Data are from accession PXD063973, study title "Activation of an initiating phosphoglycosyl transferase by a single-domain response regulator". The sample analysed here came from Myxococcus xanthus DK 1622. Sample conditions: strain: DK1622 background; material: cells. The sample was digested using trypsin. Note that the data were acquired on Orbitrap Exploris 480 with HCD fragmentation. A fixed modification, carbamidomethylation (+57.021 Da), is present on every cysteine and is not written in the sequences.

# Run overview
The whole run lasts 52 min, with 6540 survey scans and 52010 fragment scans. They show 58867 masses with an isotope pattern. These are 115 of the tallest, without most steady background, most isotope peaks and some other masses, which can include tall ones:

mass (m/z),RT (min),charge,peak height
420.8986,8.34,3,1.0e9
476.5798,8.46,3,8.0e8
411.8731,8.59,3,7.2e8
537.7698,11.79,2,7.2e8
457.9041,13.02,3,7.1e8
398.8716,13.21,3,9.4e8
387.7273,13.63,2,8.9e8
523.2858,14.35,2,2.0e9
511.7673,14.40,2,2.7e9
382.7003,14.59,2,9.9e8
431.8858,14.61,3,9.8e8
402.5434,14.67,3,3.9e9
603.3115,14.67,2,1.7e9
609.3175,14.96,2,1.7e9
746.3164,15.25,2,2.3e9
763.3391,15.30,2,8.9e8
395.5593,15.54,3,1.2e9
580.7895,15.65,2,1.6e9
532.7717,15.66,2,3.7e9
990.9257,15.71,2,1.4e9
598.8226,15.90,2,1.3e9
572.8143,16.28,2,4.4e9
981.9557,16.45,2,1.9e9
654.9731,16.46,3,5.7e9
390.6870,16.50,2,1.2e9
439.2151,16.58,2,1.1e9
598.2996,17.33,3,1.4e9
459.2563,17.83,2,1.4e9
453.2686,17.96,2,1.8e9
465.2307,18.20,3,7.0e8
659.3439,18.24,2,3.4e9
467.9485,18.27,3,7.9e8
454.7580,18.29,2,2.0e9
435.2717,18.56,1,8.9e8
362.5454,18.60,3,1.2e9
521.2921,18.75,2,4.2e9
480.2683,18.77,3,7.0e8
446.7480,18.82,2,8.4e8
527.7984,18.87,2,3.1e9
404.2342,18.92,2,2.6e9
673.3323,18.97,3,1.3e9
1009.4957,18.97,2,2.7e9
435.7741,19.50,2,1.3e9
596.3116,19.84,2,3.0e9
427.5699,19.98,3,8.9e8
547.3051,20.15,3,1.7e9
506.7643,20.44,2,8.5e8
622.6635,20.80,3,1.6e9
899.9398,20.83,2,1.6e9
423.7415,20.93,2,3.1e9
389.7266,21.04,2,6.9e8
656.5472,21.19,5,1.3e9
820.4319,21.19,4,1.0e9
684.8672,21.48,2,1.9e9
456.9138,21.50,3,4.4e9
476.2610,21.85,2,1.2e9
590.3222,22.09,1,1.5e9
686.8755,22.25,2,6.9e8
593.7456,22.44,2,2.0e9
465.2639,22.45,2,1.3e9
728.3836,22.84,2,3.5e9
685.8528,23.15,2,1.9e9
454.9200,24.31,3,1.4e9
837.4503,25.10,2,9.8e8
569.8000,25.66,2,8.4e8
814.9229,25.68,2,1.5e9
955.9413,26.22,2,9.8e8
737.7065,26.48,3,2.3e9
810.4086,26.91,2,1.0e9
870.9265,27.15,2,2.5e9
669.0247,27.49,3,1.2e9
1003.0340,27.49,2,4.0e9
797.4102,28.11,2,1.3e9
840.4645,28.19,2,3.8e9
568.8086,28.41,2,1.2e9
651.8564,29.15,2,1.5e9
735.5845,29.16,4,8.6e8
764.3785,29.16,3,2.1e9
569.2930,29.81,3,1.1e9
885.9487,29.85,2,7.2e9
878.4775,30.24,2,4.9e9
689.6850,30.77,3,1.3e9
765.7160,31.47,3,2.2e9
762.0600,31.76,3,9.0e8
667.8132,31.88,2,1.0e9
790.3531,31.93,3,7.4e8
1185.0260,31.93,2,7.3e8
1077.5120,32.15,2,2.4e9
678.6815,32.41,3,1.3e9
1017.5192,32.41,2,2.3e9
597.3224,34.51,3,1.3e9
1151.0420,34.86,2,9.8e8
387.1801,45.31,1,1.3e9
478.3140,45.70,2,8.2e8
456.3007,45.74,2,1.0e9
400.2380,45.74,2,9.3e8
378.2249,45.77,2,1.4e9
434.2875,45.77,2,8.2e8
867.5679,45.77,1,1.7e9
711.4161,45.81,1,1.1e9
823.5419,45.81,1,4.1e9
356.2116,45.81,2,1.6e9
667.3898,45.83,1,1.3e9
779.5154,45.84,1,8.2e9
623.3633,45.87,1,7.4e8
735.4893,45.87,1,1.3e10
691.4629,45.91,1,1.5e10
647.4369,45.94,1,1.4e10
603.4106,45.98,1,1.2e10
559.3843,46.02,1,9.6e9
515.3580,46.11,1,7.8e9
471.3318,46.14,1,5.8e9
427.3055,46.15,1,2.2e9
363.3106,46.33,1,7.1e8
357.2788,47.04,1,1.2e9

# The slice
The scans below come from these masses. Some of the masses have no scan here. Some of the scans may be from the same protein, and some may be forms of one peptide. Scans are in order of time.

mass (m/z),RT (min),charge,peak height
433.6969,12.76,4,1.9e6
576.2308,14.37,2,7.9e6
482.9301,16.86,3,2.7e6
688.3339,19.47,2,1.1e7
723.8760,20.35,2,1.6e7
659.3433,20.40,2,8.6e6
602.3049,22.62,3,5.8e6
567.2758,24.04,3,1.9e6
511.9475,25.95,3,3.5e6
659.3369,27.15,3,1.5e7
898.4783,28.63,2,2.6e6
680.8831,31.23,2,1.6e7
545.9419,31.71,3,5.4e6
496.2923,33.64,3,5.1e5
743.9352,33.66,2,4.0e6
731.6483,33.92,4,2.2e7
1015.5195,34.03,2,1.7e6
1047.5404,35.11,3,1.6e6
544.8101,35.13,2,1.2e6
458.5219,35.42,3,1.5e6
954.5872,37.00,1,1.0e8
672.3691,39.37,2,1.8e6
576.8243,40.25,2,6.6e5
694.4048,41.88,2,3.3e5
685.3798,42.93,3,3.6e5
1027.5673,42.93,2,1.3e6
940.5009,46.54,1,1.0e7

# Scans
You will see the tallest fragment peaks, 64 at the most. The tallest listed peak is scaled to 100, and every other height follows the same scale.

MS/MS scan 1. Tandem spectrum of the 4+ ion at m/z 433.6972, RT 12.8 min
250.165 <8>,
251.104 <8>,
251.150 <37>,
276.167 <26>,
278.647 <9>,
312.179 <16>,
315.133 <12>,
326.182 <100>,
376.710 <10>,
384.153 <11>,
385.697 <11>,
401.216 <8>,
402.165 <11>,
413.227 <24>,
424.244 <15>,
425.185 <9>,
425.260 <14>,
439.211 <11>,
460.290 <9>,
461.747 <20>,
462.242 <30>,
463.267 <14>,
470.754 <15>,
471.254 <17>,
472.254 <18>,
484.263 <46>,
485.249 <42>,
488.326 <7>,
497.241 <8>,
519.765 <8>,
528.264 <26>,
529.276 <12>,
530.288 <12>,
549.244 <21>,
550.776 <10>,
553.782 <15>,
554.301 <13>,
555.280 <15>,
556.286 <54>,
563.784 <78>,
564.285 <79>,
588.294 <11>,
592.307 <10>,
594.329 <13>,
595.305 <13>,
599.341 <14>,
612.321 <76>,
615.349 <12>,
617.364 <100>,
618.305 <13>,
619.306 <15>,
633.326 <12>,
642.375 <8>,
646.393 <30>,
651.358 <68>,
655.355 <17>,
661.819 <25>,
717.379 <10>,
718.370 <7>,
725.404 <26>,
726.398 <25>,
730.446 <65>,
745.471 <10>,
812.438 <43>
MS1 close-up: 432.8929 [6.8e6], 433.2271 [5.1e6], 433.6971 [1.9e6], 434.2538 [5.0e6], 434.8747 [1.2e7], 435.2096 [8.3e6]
Peak labels:
251.104  a2
472.254  y8++
553.782  y9++
618.305  y10++
661.819  y11++
Candidate sequences: {"YDMSEYSEKHTVSR": 0.90}
From: ATP-dependent Clp protease, ATP-binding subunit ClpA (clpA, Q1CZL2)
Another precursor seems to contribute: GLADQSIQATHR (3+, m/z 432.89): y2 312.179, y3 413.227, y4 484.263, y5 612.321, y6 725.404, y7 812.438

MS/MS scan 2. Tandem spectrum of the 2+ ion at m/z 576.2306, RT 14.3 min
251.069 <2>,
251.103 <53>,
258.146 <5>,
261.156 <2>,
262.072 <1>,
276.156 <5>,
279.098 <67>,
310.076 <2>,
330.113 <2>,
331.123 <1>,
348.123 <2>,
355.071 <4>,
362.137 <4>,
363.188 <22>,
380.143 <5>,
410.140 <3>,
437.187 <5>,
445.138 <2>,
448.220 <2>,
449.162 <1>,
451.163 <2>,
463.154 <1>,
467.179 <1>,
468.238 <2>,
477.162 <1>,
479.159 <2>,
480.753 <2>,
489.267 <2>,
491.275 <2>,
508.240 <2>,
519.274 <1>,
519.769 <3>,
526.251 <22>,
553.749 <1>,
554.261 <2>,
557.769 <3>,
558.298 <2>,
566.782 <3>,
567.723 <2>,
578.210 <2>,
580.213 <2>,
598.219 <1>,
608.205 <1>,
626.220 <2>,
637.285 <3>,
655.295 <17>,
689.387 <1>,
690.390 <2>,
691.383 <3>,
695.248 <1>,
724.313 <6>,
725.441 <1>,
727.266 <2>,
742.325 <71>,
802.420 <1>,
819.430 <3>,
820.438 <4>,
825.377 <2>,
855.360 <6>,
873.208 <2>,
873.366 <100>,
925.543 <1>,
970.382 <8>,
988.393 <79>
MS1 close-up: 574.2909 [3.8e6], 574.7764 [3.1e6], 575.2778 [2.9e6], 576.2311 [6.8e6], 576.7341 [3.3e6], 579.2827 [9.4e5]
Peak labels:
251.103  a2
258.146  y2-H2O
276.156  y2
279.098  b2
330.113  int MSE-H2O
348.123  int MSE
362.137  int SEY-H2O
363.188  y3
380.143  int SEY
410.140  b3
437.187  y7++
467.179  int SEYS
479.159  b4-H2O
508.240  y4-H2O
526.251  y4
567.723  prec-NH3++
608.205  b5-H2O
637.285  y5-H2O
655.295  y5
724.313  y6-H2O
742.325  y6
855.360  y7-H2O
873.366  y7
970.382  y8-H2O
988.393  y8
Candidate sequences: {"YDMSEYSEK": 0.99}
From: ATP-dependent Clp protease, ATP-binding subunit ClpA (clpA, Q1CZL2)

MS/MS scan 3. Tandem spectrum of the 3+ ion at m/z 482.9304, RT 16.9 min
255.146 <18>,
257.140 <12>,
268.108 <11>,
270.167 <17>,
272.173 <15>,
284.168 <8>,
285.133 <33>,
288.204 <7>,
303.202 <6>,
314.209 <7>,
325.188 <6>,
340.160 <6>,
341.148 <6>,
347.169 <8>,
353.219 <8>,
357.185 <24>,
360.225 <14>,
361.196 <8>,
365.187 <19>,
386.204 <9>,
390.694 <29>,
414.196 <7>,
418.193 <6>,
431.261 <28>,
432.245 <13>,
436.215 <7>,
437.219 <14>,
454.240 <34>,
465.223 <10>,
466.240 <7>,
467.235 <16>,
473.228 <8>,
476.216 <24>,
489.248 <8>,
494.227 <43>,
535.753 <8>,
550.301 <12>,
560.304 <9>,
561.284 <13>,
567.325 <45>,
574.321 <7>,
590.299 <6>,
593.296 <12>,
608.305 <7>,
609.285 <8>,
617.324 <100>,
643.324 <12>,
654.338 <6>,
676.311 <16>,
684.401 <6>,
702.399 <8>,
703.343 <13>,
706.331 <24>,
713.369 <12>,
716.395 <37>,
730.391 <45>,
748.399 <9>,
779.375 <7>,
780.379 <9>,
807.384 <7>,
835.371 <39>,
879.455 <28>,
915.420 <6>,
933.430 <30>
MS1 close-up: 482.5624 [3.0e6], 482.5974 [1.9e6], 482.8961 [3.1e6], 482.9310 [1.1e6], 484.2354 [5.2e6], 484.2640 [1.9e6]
Peak labels:
284.168  b5++
303.202  y3
325.188  int NPL
340.160  b3-NH3
357.185  b3
360.225  y4
431.261  y5
437.219  b4-NH3
454.240  b4
550.301  b5-NH3
560.304  y6
567.325  b5
617.324  y7
713.369  b6-NH3
716.395  y8
730.391  b6
879.455  y9
Candidate sequences: {"KNNPLYVGEAGVGK via the M+1 peak": 0.99}
From: ATP-dependent Clp protease, ATP-binding subunit ClpA (clpA, Q1CZL2)

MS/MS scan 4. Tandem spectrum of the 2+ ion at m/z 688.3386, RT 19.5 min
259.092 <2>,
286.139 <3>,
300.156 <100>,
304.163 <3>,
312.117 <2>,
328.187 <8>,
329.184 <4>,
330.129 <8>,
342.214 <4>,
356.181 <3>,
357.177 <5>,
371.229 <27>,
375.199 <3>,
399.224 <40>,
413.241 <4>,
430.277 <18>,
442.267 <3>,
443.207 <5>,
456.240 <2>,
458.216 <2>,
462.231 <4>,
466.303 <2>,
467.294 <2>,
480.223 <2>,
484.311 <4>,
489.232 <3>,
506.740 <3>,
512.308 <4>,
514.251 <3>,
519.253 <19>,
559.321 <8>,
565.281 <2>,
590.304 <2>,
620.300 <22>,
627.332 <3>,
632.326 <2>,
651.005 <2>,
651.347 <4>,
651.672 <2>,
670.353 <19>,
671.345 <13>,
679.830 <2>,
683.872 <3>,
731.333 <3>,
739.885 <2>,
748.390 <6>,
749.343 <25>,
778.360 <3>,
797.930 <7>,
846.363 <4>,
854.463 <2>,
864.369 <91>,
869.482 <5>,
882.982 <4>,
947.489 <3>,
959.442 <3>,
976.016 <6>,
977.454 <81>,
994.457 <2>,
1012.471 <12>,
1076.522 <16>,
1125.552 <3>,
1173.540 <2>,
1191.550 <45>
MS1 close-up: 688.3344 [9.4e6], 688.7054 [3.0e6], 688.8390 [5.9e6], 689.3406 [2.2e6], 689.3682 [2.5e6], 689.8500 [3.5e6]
Peak labels:
300.156  b3
304.163  y2
328.187  int IDV
371.229  a4
375.199  y3
399.224  b4
462.231  y4
480.223  y9-H2O++
484.311  a5
489.232  y9++
512.308  b5
519.253  y5
620.300  y6
627.332  b6
679.830  prec-NH3++
731.333  y7-H2O
749.343  y7
846.363  y8-H2O
864.369  y8
959.442  y9-H2O
977.454  y9
1076.522  y10
1173.540  y11-H2O
1191.550  y11
Candidate sequences: {"AIDVIDETGSAER": 0.99}
From: ATP-dependent Clp protease, ATP-binding subunit ClpA (clpA, Q1CZL2)
Another precursor seems to contribute: IGEGLVELKLPHGEHGGHGK (3+, m/z 688.70): b4 357.177, y8 778.360, y10 1012.471, y11 1125.552

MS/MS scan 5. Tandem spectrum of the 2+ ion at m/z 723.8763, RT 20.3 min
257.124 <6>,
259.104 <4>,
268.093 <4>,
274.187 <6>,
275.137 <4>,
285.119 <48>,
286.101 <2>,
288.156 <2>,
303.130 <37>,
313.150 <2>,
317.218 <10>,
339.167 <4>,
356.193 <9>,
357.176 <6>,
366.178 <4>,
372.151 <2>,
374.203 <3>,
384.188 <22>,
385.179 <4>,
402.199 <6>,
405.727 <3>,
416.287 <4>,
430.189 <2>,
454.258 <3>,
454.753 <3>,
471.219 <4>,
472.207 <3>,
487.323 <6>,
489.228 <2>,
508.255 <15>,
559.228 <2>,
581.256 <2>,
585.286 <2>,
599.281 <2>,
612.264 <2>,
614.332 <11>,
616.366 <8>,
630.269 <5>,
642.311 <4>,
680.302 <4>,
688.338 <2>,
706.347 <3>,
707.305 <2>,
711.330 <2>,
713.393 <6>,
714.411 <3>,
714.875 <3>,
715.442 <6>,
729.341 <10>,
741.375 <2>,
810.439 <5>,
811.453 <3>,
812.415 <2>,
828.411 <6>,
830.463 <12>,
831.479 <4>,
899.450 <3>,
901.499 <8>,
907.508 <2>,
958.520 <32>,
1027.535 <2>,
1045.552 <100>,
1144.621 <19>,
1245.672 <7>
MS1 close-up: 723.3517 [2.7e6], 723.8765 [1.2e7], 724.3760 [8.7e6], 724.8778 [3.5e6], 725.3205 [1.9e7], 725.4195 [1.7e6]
Peak labels:
275.137  a3
285.119  b3-H2O
286.101  b3-NH3
288.156  int TVS
303.130  b3
317.218  y3
374.203  a4
384.188  b4-H2O
402.199  b4
416.287  y4
471.219  b5-H2O
472.207  b5-NH3
487.323  y5
489.228  b5
599.281  b7-H2O
614.332  y13-H2O++
616.366  y6
714.875  prec-H2O++
830.463  y8
901.499  y9
958.520  y10
1027.535  y11-H2O
1045.552  y11
1144.621  y12
1245.672  y13
Candidate sequences: {"SNTVSGADVEAVVAK": 0.99}
From: ATP-dependent Clp protease, ATP-binding subunit ClpA (clpA, Q1CZL2)

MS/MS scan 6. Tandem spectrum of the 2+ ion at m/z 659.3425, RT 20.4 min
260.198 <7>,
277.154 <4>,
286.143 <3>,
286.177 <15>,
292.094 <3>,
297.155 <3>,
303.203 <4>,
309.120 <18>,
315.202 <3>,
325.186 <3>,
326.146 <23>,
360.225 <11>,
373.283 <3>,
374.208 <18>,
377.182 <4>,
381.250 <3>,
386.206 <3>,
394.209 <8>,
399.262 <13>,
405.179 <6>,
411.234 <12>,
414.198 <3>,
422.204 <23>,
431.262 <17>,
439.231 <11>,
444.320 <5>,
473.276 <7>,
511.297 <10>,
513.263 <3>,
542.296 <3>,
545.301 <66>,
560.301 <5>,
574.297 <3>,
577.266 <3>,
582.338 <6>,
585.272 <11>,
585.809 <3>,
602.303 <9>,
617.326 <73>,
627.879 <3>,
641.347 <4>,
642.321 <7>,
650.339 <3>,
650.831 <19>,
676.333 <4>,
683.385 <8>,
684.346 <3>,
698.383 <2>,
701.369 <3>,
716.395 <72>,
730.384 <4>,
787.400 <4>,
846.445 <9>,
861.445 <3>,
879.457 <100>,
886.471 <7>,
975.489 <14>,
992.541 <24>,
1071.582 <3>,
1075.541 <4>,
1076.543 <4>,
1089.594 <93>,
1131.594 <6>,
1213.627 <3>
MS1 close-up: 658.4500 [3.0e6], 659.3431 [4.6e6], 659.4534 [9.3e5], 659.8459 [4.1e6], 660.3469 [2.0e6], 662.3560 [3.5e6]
Peak labels:
277.154  int LY
286.143  int VGE
286.177  y3-NH3
303.203  y3
309.120  b3-NH3
325.186  int NPL
326.146  b3
360.225  y4
374.208  int PLY
411.234  a4
422.204  b4-NH3
431.262  y5
439.231  b4
473.276  int PLYV
542.296  y6-H2O
545.301  y11++
560.301  y6
585.272  b5-NH3
617.326  y7
650.339  prec-H2O++
650.831  prec-NH3++
698.383  y8-H2O
701.369  b6
716.395  y8
861.445  y9-H2O
879.457  y9
992.541  y10
1071.582  y11-H2O
1089.594  y11
Candidate sequences: {"NNPLYVGEAGVGK": 0.99}
From: ATP-dependent Clp protease, ATP-binding subunit ClpA (clpA, Q1CZL2)

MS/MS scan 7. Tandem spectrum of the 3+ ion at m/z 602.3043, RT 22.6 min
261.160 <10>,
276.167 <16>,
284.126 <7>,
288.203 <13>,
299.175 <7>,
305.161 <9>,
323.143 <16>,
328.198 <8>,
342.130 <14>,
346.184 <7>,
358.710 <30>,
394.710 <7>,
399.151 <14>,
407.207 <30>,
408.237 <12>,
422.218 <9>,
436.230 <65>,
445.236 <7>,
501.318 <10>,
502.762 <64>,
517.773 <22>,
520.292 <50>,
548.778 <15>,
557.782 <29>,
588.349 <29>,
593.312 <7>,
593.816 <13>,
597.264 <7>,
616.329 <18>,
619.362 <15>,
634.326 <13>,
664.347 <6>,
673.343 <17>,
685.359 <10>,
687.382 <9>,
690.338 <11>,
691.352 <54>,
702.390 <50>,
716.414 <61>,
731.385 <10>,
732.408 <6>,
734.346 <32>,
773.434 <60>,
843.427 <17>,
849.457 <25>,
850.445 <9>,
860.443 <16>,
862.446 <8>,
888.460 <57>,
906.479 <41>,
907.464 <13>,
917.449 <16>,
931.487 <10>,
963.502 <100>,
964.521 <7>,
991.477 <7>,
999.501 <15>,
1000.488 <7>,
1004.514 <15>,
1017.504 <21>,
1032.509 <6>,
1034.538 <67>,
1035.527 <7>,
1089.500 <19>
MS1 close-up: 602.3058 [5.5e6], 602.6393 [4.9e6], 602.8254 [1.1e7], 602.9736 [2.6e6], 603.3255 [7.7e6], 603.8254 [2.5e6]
Peak labels:
276.167  y2
284.126  int GPE
323.143  b4
342.130  int PED
346.184  b8++
358.710  y6++
394.710  b9++
399.151  int GPED
407.207  y3
408.237  a5
436.230  b5
520.292  y4
548.778  y10-H2O++
557.782  y10++
619.362  y5
634.326  b7
673.343  b8-H2O
691.352  b8
716.414  y6
773.434  y7
888.460  y8
917.449  b10
999.501  y9-H2O
1000.488  y9-NH3
1017.504  y9
1089.500  b12
Candidate sequences: {"GAHGLPTGPEDGPVLMTR": 0.99}
From: Type I phosphodiesterase/nucleotide pyrophosphatase family protein (MXAN_4303, Q1D4E5)
Another precursor seems to contribute: GLAGGFNSNVIR (2+, m/z 602.83): y2 288.203, y4 501.318, y5 588.349, y6 702.390, y7 849.457, y8 906.479, y9 963.502, y10 1034.538

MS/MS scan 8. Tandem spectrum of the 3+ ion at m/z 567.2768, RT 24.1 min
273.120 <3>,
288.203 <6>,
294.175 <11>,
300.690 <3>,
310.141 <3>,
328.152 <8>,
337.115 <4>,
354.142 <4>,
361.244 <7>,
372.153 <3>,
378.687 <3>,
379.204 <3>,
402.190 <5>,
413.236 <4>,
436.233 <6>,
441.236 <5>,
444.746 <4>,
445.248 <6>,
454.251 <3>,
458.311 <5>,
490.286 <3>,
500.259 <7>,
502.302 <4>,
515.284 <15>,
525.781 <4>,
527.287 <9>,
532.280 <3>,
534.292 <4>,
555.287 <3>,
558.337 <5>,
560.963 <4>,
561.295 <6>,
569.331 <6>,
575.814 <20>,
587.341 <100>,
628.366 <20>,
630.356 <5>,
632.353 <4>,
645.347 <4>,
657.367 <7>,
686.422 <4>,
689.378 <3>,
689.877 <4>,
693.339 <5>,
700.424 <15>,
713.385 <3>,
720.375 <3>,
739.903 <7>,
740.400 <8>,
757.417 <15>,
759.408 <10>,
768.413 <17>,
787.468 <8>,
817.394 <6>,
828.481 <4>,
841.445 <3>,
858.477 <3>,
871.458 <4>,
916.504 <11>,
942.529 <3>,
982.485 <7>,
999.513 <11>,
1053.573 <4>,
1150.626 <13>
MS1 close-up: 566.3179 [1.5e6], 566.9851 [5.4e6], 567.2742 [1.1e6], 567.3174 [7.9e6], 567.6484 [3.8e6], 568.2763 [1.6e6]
Peak labels:
515.284  y9++
645.347  y5
817.394  y7
Candidate sequences: {"YPSEHGIVGDGWLNR": 0.60}
From: Type I phosphodiesterase/nucleotide pyrophosphatase family protein (MXAN_4303, Q1D4E5), if the peptide is right
Another precursor seems to contribute: SAKDIIENQIPETLK (3+, m/z 566.98): y3 361.244, y4 490.286, y5 587.341, b6 628.366, y6 700.424, y7 828.481, b8 871.458, y8 942.529, b9 999.513

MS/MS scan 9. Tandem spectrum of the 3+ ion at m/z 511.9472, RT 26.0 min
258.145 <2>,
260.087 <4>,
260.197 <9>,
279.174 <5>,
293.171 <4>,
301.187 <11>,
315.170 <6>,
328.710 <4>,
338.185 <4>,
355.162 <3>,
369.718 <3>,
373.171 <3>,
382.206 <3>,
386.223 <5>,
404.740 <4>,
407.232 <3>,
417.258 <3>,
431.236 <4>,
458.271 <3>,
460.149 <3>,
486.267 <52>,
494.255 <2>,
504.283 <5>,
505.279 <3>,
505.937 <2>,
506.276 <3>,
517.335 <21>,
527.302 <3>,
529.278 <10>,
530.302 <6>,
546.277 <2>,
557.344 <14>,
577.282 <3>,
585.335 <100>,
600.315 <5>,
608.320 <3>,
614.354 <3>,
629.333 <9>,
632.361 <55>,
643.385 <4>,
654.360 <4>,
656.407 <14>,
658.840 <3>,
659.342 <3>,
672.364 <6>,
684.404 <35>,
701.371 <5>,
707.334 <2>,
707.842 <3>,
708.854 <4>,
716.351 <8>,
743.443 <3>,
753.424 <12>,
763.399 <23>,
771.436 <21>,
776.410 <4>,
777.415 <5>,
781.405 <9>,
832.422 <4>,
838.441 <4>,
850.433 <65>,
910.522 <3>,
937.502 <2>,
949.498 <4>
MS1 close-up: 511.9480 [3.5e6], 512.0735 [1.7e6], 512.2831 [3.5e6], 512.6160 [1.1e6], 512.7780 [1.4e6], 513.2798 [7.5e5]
Peak labels:
258.145  int GSL
260.087  int DGS
260.197  y2
293.171  b5++
373.171  int DGSL
382.206  y7++
386.223  b7++
458.271  a4
486.267  b4
506.276  prec-NH3+++
517.335  y5
557.344  a5
585.335  b5
614.354  y6-H2O
632.361  y6
656.407  a6
684.404  b6
743.443  a7
753.424  b7-H2O
763.399  y7
771.436  b7
832.422  y8-H2O
850.433  y8
949.498  y9
Candidate sequences: {"SRLEVVSMDGSLLK": 0.99}
From: Type I phosphodiesterase/nucleotide pyrophosphatase family protein (MXAN_4303, Q1D4E5)

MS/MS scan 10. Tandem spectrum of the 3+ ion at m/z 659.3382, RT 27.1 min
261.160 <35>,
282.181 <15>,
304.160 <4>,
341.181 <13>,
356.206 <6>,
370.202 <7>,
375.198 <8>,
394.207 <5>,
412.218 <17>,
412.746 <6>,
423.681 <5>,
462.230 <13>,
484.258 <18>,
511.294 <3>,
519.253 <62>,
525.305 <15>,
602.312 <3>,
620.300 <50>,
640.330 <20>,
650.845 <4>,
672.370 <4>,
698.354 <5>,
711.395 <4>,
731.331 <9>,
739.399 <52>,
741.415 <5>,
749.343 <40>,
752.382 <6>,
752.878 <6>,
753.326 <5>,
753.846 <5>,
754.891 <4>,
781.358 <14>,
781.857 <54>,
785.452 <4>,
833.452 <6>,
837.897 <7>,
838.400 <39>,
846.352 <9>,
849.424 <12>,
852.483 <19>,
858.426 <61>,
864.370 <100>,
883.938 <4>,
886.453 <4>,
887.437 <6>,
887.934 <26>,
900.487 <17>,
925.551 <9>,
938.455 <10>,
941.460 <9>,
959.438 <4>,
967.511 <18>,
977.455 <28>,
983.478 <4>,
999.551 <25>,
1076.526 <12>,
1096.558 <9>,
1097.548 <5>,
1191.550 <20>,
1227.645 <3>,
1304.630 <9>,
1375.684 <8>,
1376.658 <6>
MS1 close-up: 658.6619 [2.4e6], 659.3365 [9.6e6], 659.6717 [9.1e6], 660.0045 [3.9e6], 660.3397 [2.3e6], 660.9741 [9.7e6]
Against scan 4, the neutral mass is about 600.33 Da heavier. Recurring here: scan 4's y4, y5, y6, y7, y8, y9, y10 and y11. Moved by the same mass: scan 4's b3 to 900.487 (b8 here), b4 to 999.551 (b9 here).
Peak labels:
261.160  b2
304.160  y2
341.181  int PDK
375.198  y3
412.218  int PDKA
423.681  y8-H2O++
462.230  y4
519.253  y5
525.305  int PDKAI
620.300  y6
640.330  int PDKAID
672.370  b6
731.331  y7-H2O
749.343  y7
752.382  y14++
752.878  y14++ isotope
785.452  b7
846.352  y8-H2O
849.424  y16-H2O++
858.426  y16++
864.370  y8
900.487  b8
959.438  y9-H2O
977.455  y9
999.551  b9
1076.526  y10
1191.550  y11
1304.630  y12
Candidate sequences: {"FLPDKAIDVIDETGSAER": 0.99}
From: ATP-dependent Clp protease, ATP-binding subunit ClpA (clpA, Q1CZL2)

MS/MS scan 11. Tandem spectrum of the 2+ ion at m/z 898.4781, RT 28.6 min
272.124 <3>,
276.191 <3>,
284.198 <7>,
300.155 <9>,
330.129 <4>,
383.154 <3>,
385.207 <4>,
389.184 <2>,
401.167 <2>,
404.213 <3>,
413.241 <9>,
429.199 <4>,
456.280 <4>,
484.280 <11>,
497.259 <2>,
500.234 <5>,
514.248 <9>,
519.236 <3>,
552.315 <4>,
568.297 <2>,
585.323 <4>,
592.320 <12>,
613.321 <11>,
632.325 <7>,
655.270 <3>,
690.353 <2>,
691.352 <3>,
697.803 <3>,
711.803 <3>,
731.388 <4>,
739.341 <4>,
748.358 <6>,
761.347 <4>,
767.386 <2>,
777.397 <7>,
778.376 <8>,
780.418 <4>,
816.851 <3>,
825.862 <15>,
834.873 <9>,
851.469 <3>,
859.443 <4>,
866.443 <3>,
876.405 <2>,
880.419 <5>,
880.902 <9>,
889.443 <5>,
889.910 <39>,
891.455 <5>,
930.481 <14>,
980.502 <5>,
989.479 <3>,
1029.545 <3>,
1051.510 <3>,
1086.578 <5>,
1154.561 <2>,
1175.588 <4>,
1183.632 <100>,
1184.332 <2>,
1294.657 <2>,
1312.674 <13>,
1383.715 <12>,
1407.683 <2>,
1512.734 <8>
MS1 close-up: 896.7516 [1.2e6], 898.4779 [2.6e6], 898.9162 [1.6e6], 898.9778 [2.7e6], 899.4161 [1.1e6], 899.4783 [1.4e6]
Peak labels:
284.198  b3
300.155  int VEA
330.129  int EAE
404.213  y4
413.241  b4
429.199  int VEAE
456.280  a5
484.280  b5
519.236  y5
552.315  int PGVAQV
585.323  a6
592.320  y12++
613.321  b6
632.325  y6
731.388  y7
748.358  y15-NH3++
767.386  b8
859.443  y8
930.481  y9
1029.545  y10
1086.578  y11
1183.632  y12
1294.657  y13-H2O
1312.674  y13
1383.715  y14
1512.734  y15
Candidate sequences: {"ALVEAEPGVAQVLDAEGK": 0.99}
From: Type I phosphodiesterase/nucleotide pyrophosphatase family protein (MXAN_4303, Q1D4E5)

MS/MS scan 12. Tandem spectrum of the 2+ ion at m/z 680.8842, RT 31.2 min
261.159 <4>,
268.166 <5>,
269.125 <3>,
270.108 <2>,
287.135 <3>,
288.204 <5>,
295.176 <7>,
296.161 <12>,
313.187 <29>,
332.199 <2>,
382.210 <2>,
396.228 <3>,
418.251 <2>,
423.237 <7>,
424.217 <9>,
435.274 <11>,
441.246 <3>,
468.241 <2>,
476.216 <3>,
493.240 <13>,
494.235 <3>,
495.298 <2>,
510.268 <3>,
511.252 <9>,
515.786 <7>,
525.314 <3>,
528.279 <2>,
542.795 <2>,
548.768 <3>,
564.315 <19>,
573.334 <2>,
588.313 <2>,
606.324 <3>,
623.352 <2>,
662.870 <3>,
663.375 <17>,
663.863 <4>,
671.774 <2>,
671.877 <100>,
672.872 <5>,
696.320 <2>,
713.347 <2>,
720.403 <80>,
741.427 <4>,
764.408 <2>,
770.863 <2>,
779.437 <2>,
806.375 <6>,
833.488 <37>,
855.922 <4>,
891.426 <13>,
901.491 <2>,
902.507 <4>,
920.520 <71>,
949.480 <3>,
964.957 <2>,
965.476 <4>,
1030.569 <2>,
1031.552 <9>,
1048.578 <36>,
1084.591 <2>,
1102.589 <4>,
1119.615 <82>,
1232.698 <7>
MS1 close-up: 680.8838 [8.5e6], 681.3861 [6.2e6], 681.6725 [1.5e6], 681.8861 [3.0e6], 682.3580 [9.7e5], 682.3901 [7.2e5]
Peak labels:
261.159  int FL
269.125  int AQS-H2O
287.135  int AQS
288.204  y2
295.176  b3-H2O
296.161  b3-NH3
313.187  b3
423.237  b4-H2O
424.217  b4-NH3
435.274  y3
441.246  b4
510.268  b5-H2O
511.252  b5-NH3
515.786  y9-H2O++
528.279  b5
564.315  y4
623.352  b6-H2O
663.375  y5
671.877  prec-H2O++
720.403  y6
779.437  b8-H2O
833.488  y7
902.507  y8-H2O
920.520  y8
1030.569  y9-H2O
1031.552  y9-NH3
1048.578  y9
1102.589  y10-NH3
1119.615  y10
1232.698  y11
Candidate sequences: {"QLAQSLGVEFLR": 0.99}
From: ATP-dependent Clp protease, ATP-binding subunit ClpA (clpA, Q1CZL2)

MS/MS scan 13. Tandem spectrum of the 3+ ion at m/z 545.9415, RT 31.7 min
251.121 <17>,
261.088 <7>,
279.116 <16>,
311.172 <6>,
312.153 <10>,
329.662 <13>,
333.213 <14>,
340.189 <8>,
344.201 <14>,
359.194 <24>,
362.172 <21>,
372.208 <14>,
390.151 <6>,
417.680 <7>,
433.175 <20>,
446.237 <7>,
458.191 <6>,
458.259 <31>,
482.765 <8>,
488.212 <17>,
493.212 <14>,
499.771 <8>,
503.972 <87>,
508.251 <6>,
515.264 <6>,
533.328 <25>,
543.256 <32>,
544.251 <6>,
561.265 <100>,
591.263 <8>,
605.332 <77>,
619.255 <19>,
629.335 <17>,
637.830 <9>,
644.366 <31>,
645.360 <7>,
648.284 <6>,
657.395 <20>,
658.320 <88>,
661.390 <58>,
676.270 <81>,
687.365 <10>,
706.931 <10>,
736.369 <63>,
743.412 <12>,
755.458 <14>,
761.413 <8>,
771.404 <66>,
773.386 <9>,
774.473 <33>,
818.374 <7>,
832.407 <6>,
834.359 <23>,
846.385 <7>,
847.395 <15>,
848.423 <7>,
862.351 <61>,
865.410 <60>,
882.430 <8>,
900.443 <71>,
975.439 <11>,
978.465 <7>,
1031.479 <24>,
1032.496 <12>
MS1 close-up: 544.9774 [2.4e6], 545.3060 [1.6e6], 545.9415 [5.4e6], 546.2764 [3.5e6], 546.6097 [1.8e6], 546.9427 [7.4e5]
Peak labels:
251.121  int MF-CO
261.088  int EM
279.116  int MF
312.153  int VDP
329.662  b6++
359.194  y3
362.172  int FVD
446.237  b4
458.259  y4
493.212  int MFVD
543.256  b5-H2O
561.265  b5
605.332  y5
658.320  b6
736.369  y6
771.404  b7
847.395  y7-H2O
865.410  y7
882.430  b8-H2O
900.443  b8
1031.479  b9
Candidate sequences: {"KPGYDPLEMFVDPK": 0.99}
From: Type I phosphodiesterase/nucleotide pyrophosphatase family protein (MXAN_4303, Q1D4E5)
Another precursor seems to contribute: RDESMGWLQSIVSK (3+, m/z 545.94): y3 333.213, b4 488.212, y5 533.328, y6 661.390, b6 676.270, y7 774.473, b7 862.351, b8 975.439

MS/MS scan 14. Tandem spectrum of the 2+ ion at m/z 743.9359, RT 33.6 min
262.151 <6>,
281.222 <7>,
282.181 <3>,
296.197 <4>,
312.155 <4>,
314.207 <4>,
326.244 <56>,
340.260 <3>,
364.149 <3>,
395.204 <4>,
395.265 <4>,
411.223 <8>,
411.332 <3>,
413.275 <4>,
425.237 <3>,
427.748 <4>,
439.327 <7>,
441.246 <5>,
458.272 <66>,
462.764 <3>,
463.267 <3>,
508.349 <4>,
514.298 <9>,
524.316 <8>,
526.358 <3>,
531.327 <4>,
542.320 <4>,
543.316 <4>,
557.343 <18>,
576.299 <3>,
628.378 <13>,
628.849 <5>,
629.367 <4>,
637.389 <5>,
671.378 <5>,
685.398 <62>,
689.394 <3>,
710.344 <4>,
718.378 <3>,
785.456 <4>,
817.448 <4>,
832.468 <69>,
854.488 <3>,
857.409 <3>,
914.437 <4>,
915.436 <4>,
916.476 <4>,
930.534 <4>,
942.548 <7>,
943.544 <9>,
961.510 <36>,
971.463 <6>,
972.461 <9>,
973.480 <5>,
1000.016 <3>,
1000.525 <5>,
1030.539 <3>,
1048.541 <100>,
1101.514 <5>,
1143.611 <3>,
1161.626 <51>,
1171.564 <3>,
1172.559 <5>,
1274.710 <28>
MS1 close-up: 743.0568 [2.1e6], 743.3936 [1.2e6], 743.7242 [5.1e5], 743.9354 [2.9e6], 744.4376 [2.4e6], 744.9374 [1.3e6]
Peak labels:
262.151  y2
296.197  int VPV
314.207  int ILS
326.244  b3
340.260  int IIL
364.149  int SEF
411.332  a4
439.327  b4
441.246  y4-NH3
458.272  y4
508.349  b5-H2O
526.358  b5
557.343  y5
628.378  y6
628.849  y12-H2O++
637.389  b6-H2O
685.398  y7
832.468  y8
930.534  b9
961.510  y9
1030.539  y10-H2O
1048.541  y10
1143.611  y11-H2O
1161.626  y11
1274.710  y12
Candidate sequences: {"VIILSEFGAVPVSR": 0.99}
From: Type I phosphodiesterase/nucleotide pyrophosphatase family protein (MXAN_4303, Q1D4E5)
Another precursor seems to contribute: RVQTSVLSALAEGGFSVEGYR (3+, m/z 742.72): y3 395.204, y6 710.344, y8 914.437, y9 971.463

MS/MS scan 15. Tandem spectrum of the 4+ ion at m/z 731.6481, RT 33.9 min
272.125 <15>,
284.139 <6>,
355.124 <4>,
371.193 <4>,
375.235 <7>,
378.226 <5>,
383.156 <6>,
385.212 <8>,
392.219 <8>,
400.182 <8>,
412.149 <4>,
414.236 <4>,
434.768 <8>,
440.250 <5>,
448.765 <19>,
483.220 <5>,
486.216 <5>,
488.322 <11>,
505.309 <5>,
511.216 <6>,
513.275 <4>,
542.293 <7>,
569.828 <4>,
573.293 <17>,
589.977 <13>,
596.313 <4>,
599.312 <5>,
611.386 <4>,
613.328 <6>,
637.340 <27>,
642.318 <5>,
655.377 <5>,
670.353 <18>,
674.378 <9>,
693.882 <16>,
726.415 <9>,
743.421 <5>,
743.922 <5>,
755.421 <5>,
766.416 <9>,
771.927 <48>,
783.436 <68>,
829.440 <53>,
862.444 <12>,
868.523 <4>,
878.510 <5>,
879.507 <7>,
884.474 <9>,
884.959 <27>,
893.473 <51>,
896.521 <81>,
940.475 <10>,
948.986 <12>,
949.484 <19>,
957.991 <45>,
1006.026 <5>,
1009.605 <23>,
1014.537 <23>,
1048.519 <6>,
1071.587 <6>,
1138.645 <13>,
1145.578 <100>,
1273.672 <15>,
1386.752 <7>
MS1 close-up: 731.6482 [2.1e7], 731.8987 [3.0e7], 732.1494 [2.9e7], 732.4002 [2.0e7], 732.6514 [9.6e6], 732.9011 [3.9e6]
Peak labels: no assignments
Candidate sequences: unknown

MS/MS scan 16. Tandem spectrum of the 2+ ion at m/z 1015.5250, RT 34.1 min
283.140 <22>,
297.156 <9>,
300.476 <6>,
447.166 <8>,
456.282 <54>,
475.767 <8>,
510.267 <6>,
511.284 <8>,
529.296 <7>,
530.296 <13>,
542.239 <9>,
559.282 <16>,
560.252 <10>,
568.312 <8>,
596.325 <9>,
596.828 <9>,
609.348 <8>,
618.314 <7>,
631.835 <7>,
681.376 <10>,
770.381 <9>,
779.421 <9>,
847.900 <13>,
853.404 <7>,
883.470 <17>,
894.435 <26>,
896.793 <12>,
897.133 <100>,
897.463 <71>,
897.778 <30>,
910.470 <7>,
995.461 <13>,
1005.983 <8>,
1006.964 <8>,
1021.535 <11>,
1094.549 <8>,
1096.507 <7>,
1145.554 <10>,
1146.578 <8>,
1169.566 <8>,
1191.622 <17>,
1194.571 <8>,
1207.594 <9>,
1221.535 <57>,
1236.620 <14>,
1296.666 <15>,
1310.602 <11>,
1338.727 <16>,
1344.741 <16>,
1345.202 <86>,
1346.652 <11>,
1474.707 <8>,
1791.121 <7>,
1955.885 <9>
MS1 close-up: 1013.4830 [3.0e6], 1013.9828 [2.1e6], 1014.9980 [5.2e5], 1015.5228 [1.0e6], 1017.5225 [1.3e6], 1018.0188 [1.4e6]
Peak labels: no assignments
Candidate sequences: unassigned

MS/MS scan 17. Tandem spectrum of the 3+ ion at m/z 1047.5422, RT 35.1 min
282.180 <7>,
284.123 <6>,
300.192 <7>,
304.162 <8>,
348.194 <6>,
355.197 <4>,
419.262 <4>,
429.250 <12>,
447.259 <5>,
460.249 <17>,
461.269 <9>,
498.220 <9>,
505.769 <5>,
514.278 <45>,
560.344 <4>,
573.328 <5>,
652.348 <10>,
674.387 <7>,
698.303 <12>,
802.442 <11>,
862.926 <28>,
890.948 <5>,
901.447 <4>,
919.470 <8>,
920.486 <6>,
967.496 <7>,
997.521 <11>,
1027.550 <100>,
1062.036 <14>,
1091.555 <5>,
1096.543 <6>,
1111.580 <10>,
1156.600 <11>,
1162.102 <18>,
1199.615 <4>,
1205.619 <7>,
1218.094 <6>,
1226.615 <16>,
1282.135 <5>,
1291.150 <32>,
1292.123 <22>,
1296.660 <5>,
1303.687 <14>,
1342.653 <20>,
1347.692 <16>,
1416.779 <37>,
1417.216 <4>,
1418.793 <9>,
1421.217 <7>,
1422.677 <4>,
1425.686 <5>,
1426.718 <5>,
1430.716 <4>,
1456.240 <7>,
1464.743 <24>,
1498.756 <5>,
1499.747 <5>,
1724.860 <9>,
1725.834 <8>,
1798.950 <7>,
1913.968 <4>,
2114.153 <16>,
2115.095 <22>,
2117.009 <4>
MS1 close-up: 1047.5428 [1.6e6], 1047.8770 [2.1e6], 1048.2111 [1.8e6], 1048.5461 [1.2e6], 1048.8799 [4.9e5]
Peak labels:
282.180  b3-H2O
284.123  int PEG
300.192  b3
304.162  y2
348.194  int SFL
419.262  a4
429.250  b4-H2O
447.259  b4
460.249  y4
498.220  int PEGVD
505.769  y9-NH3++
514.278  y9++
560.344  b5
573.328  y5
652.348  b11++
674.387  y6
802.442  y7
862.926  y16++
919.470  b8
997.521  y18++
1027.550  y9
1062.036  y19++
1111.580  y20++
1156.600  y10
1162.102  y21++
1218.094  y22-NH3++
1226.615  y22++
1282.135  y23-H2O++
1291.150  y23++
1303.687  b11
1342.653  y12
1347.692  y24++
1416.779  b12
1421.217  y25++
1456.240  y26-NH3++
1464.743  y26++
1498.756  y14
1499.747  y14 isotope
1724.860  y16
1798.950  b16
1913.968  b17
Candidate sequences: {"LVSFLEETVERLPEGVDAEPQQTIGVER": 0.99}
From: ATP-dependent Clp protease, ATP-binding subunit ClpA (clpA, Q1CZL2)

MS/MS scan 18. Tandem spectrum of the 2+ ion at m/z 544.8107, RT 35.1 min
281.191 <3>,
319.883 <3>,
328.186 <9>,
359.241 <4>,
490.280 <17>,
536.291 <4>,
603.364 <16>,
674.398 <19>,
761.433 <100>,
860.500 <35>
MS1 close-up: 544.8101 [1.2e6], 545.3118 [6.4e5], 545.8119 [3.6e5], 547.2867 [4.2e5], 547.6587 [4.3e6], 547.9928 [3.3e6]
Peak labels:
328.186  b3
359.241  y3
490.280  y4
536.291  prec-NH3++
603.364  y5
674.398  y6
761.433  y7
860.500  y8
Candidate sequences: {"DLVSAIMLAR": 0.99}
From: ATP-dependent Clp protease, ATP-binding subunit ClpA (clpA, Q1CZL2)

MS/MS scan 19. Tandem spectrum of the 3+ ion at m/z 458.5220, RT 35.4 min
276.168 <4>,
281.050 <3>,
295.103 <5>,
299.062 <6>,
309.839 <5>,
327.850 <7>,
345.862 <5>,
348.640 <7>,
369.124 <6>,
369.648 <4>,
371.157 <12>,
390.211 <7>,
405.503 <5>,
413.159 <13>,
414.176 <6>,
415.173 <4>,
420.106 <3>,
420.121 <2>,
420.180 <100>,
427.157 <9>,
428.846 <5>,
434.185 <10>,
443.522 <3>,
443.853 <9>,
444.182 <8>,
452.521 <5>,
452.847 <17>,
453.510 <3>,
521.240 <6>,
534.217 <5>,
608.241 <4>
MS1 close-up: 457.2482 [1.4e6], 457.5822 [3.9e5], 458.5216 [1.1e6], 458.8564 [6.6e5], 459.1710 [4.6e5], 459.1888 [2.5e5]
Peak labels: no assignments
Candidate sequences: unidentified

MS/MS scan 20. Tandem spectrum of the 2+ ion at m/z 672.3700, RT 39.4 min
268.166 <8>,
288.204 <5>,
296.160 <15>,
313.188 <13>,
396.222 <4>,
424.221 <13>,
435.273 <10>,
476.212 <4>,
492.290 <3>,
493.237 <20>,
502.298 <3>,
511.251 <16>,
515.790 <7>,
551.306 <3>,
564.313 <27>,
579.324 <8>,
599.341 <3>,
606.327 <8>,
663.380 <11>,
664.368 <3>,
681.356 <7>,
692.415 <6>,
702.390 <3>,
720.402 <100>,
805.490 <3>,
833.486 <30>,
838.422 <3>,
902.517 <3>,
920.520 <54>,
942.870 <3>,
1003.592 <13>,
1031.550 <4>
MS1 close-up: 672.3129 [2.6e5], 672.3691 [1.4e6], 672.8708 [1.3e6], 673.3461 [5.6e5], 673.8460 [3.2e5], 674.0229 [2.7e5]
Compared with scan 12, the neutral mass is about 17.03 Da lighter. Shared peaks include that scan's y2, y3, y4, y5, y6, y7 and y8. Moved by the same mass: scan 12's b3 to 296.160, b4 to 424.221, b5 to 511.251.
Peak labels:
268.166  a3
288.204  y2
296.160  b3
313.188  int LAQ
396.222  a4
424.221  b4
435.273  y3
493.237  b5-H2O
511.251  b5
515.790  y9-H2O++
551.306  y10-H2O++
564.313  y4
606.327  b6-H2O
663.380  y5
681.356  b7
702.390  y6-H2O
720.402  y6
833.486  y7
902.517  y8-H2O
920.520  y8
1031.550  y9-NH3
Candidate sequences: {"(pyro)-QLAQSLGVEFLR": 0.99}
From: ATP-dependent Clp protease, ATP-binding subunit ClpA (clpA, Q1CZL2)

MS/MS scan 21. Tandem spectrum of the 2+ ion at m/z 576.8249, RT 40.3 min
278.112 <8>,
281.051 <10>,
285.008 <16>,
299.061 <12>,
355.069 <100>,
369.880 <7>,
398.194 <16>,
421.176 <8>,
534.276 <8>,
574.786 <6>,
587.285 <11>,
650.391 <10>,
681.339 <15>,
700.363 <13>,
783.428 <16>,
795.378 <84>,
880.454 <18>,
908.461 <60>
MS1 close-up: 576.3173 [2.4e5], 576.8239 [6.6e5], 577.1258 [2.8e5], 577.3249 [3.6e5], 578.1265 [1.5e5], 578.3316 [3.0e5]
Peak labels:
398.194  b7++
421.176  b4
534.276  b5
587.285  int PDLFN
681.339  b6
700.363  int PDLFNI
795.378  b7
908.461  b8
Candidate sequences: {"AHPDLFNILL": 0.99}
From: ATP-dependent Clp protease, ATP-binding subunit ClpA (clpA, Q1CZL2)

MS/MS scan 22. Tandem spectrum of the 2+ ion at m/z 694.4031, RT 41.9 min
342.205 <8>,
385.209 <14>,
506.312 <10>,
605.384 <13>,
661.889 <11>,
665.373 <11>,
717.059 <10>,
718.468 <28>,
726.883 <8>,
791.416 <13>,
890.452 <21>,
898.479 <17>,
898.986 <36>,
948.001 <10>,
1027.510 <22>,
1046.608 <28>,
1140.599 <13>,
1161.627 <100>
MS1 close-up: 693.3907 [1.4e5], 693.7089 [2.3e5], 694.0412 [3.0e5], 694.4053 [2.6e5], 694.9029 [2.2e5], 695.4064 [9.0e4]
Peak labels:
342.205  b3
385.209  int GDVL
506.312  y4
605.384  y5
718.468  y6
1046.608  y10
1161.627  y11
Candidate sequences: {"LIDGGDVLVALFR": 0.90}
From: ATP-dependent Clp protease, ATP-binding subunit ClpA (clpA, Q1CZL2)

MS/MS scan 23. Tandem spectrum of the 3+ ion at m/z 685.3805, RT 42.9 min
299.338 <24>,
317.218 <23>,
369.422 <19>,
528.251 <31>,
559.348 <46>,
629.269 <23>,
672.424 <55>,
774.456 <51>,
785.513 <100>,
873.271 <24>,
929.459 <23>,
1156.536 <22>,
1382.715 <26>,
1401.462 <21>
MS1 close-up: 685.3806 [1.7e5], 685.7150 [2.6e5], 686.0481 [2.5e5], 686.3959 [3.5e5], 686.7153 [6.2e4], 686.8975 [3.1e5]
Peak labels:
317.218  y3
559.348  y5
672.424  y6
785.513  y7
1156.536  b11
1382.715  b13
Candidate sequences: {"IEVGEPSVEDTILILEGLK": 0.90}
From: ATP-dependent Clp protease, ATP-binding subunit ClpA (clpA, Q1CZL2)

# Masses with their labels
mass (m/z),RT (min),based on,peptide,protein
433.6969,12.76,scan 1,YDMSEYSEKHTVSR,clpA
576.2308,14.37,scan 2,YDMSEYSEK,clpA
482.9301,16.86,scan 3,KNNPLYVGEAGVGK via the M+1 peak,clpA
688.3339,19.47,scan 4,AIDVIDETGSAER,clpA
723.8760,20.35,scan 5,SNTVSGADVEAVVAK,clpA
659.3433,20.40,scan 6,NNPLYVGEAGVGK,clpA
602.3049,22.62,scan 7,GAHGLPTGPEDGPVLMTR,Type I phosphodiesterase/nucleotide pyrophosphatase family protein (Q1D4E5)
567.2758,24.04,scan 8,YPSEHGIVGDGWLNR (uncertain),"Type I phosphodiesterase/nucleotide pyrophosphatase family protein (Q1D4E5), if the peptide is right"
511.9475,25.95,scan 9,SRLEVVSMDGSLLK,Type I phosphodiesterase/nucleotide pyrophosphatase family protein (Q1D4E5)
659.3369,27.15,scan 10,FLPDKAIDVIDETGSAER,clpA
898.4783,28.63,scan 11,ALVEAEPGVAQVLDAEGK,Type I phosphodiesterase/nucleotide pyrophosphatase family protein (Q1D4E5)
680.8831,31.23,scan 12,QLAQSLGVEFLR,clpA
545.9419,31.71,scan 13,KPGYDPLEMFVDPK,Type I phosphodiesterase/nucleotide pyrophosphatase family protein (Q1D4E5)
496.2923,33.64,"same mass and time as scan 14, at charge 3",VIILSEFGAVPVSR,Type I phosphodiesterase/nucleotide pyrophosphatase family protein (Q1D4E5)
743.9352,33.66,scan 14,VIILSEFGAVPVSR,Type I phosphodiesterase/nucleotide pyrophosphatase family protein (Q1D4E5)
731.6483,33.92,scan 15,no label,-
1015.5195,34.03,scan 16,no label,-
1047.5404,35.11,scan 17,LVSFLEETVERLPEGVDAEPQQTIGVER,clpA
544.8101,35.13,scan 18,DLVSAIMLAR,clpA
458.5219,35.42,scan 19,no label,-
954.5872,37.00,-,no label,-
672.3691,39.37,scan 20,(pyro)-QLAQSLGVEFLR,clpA
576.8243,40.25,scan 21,AHPDLFNILL,clpA
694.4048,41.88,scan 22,LIDGGDVLVALFR,clpA
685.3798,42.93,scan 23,IEVGEPSVEDTILILEGLK,clpA
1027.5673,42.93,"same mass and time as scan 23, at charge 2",IEVGEPSVEDTILILEGLK,clpA
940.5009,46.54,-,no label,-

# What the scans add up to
- Scans 1, 2, 3, 4, 5, 6, 10, 12, 17, 18, 20, 21, 22 and 23: 13 peptides of ATP-dependent Clp protease, ATP-binding subunit ClpA (clpA, Q1CZL2). These scans cover residues 62-89, 105-117, 217-230, 354-372, 403-420, 428-442, 479-488, 517-542 and 579-588 of its 765 residues.
- Scans 7, 9, 11, 13 and 14: 5 peptides of Type I phosphodiesterase/nucleotide pyrophosphatase family protein (MXAN_4303, Q1D4E5). These scans cover residues 234-247, 303-320, 366-379 and 400-431 of its 461 residues. Scan 8 may belong here too.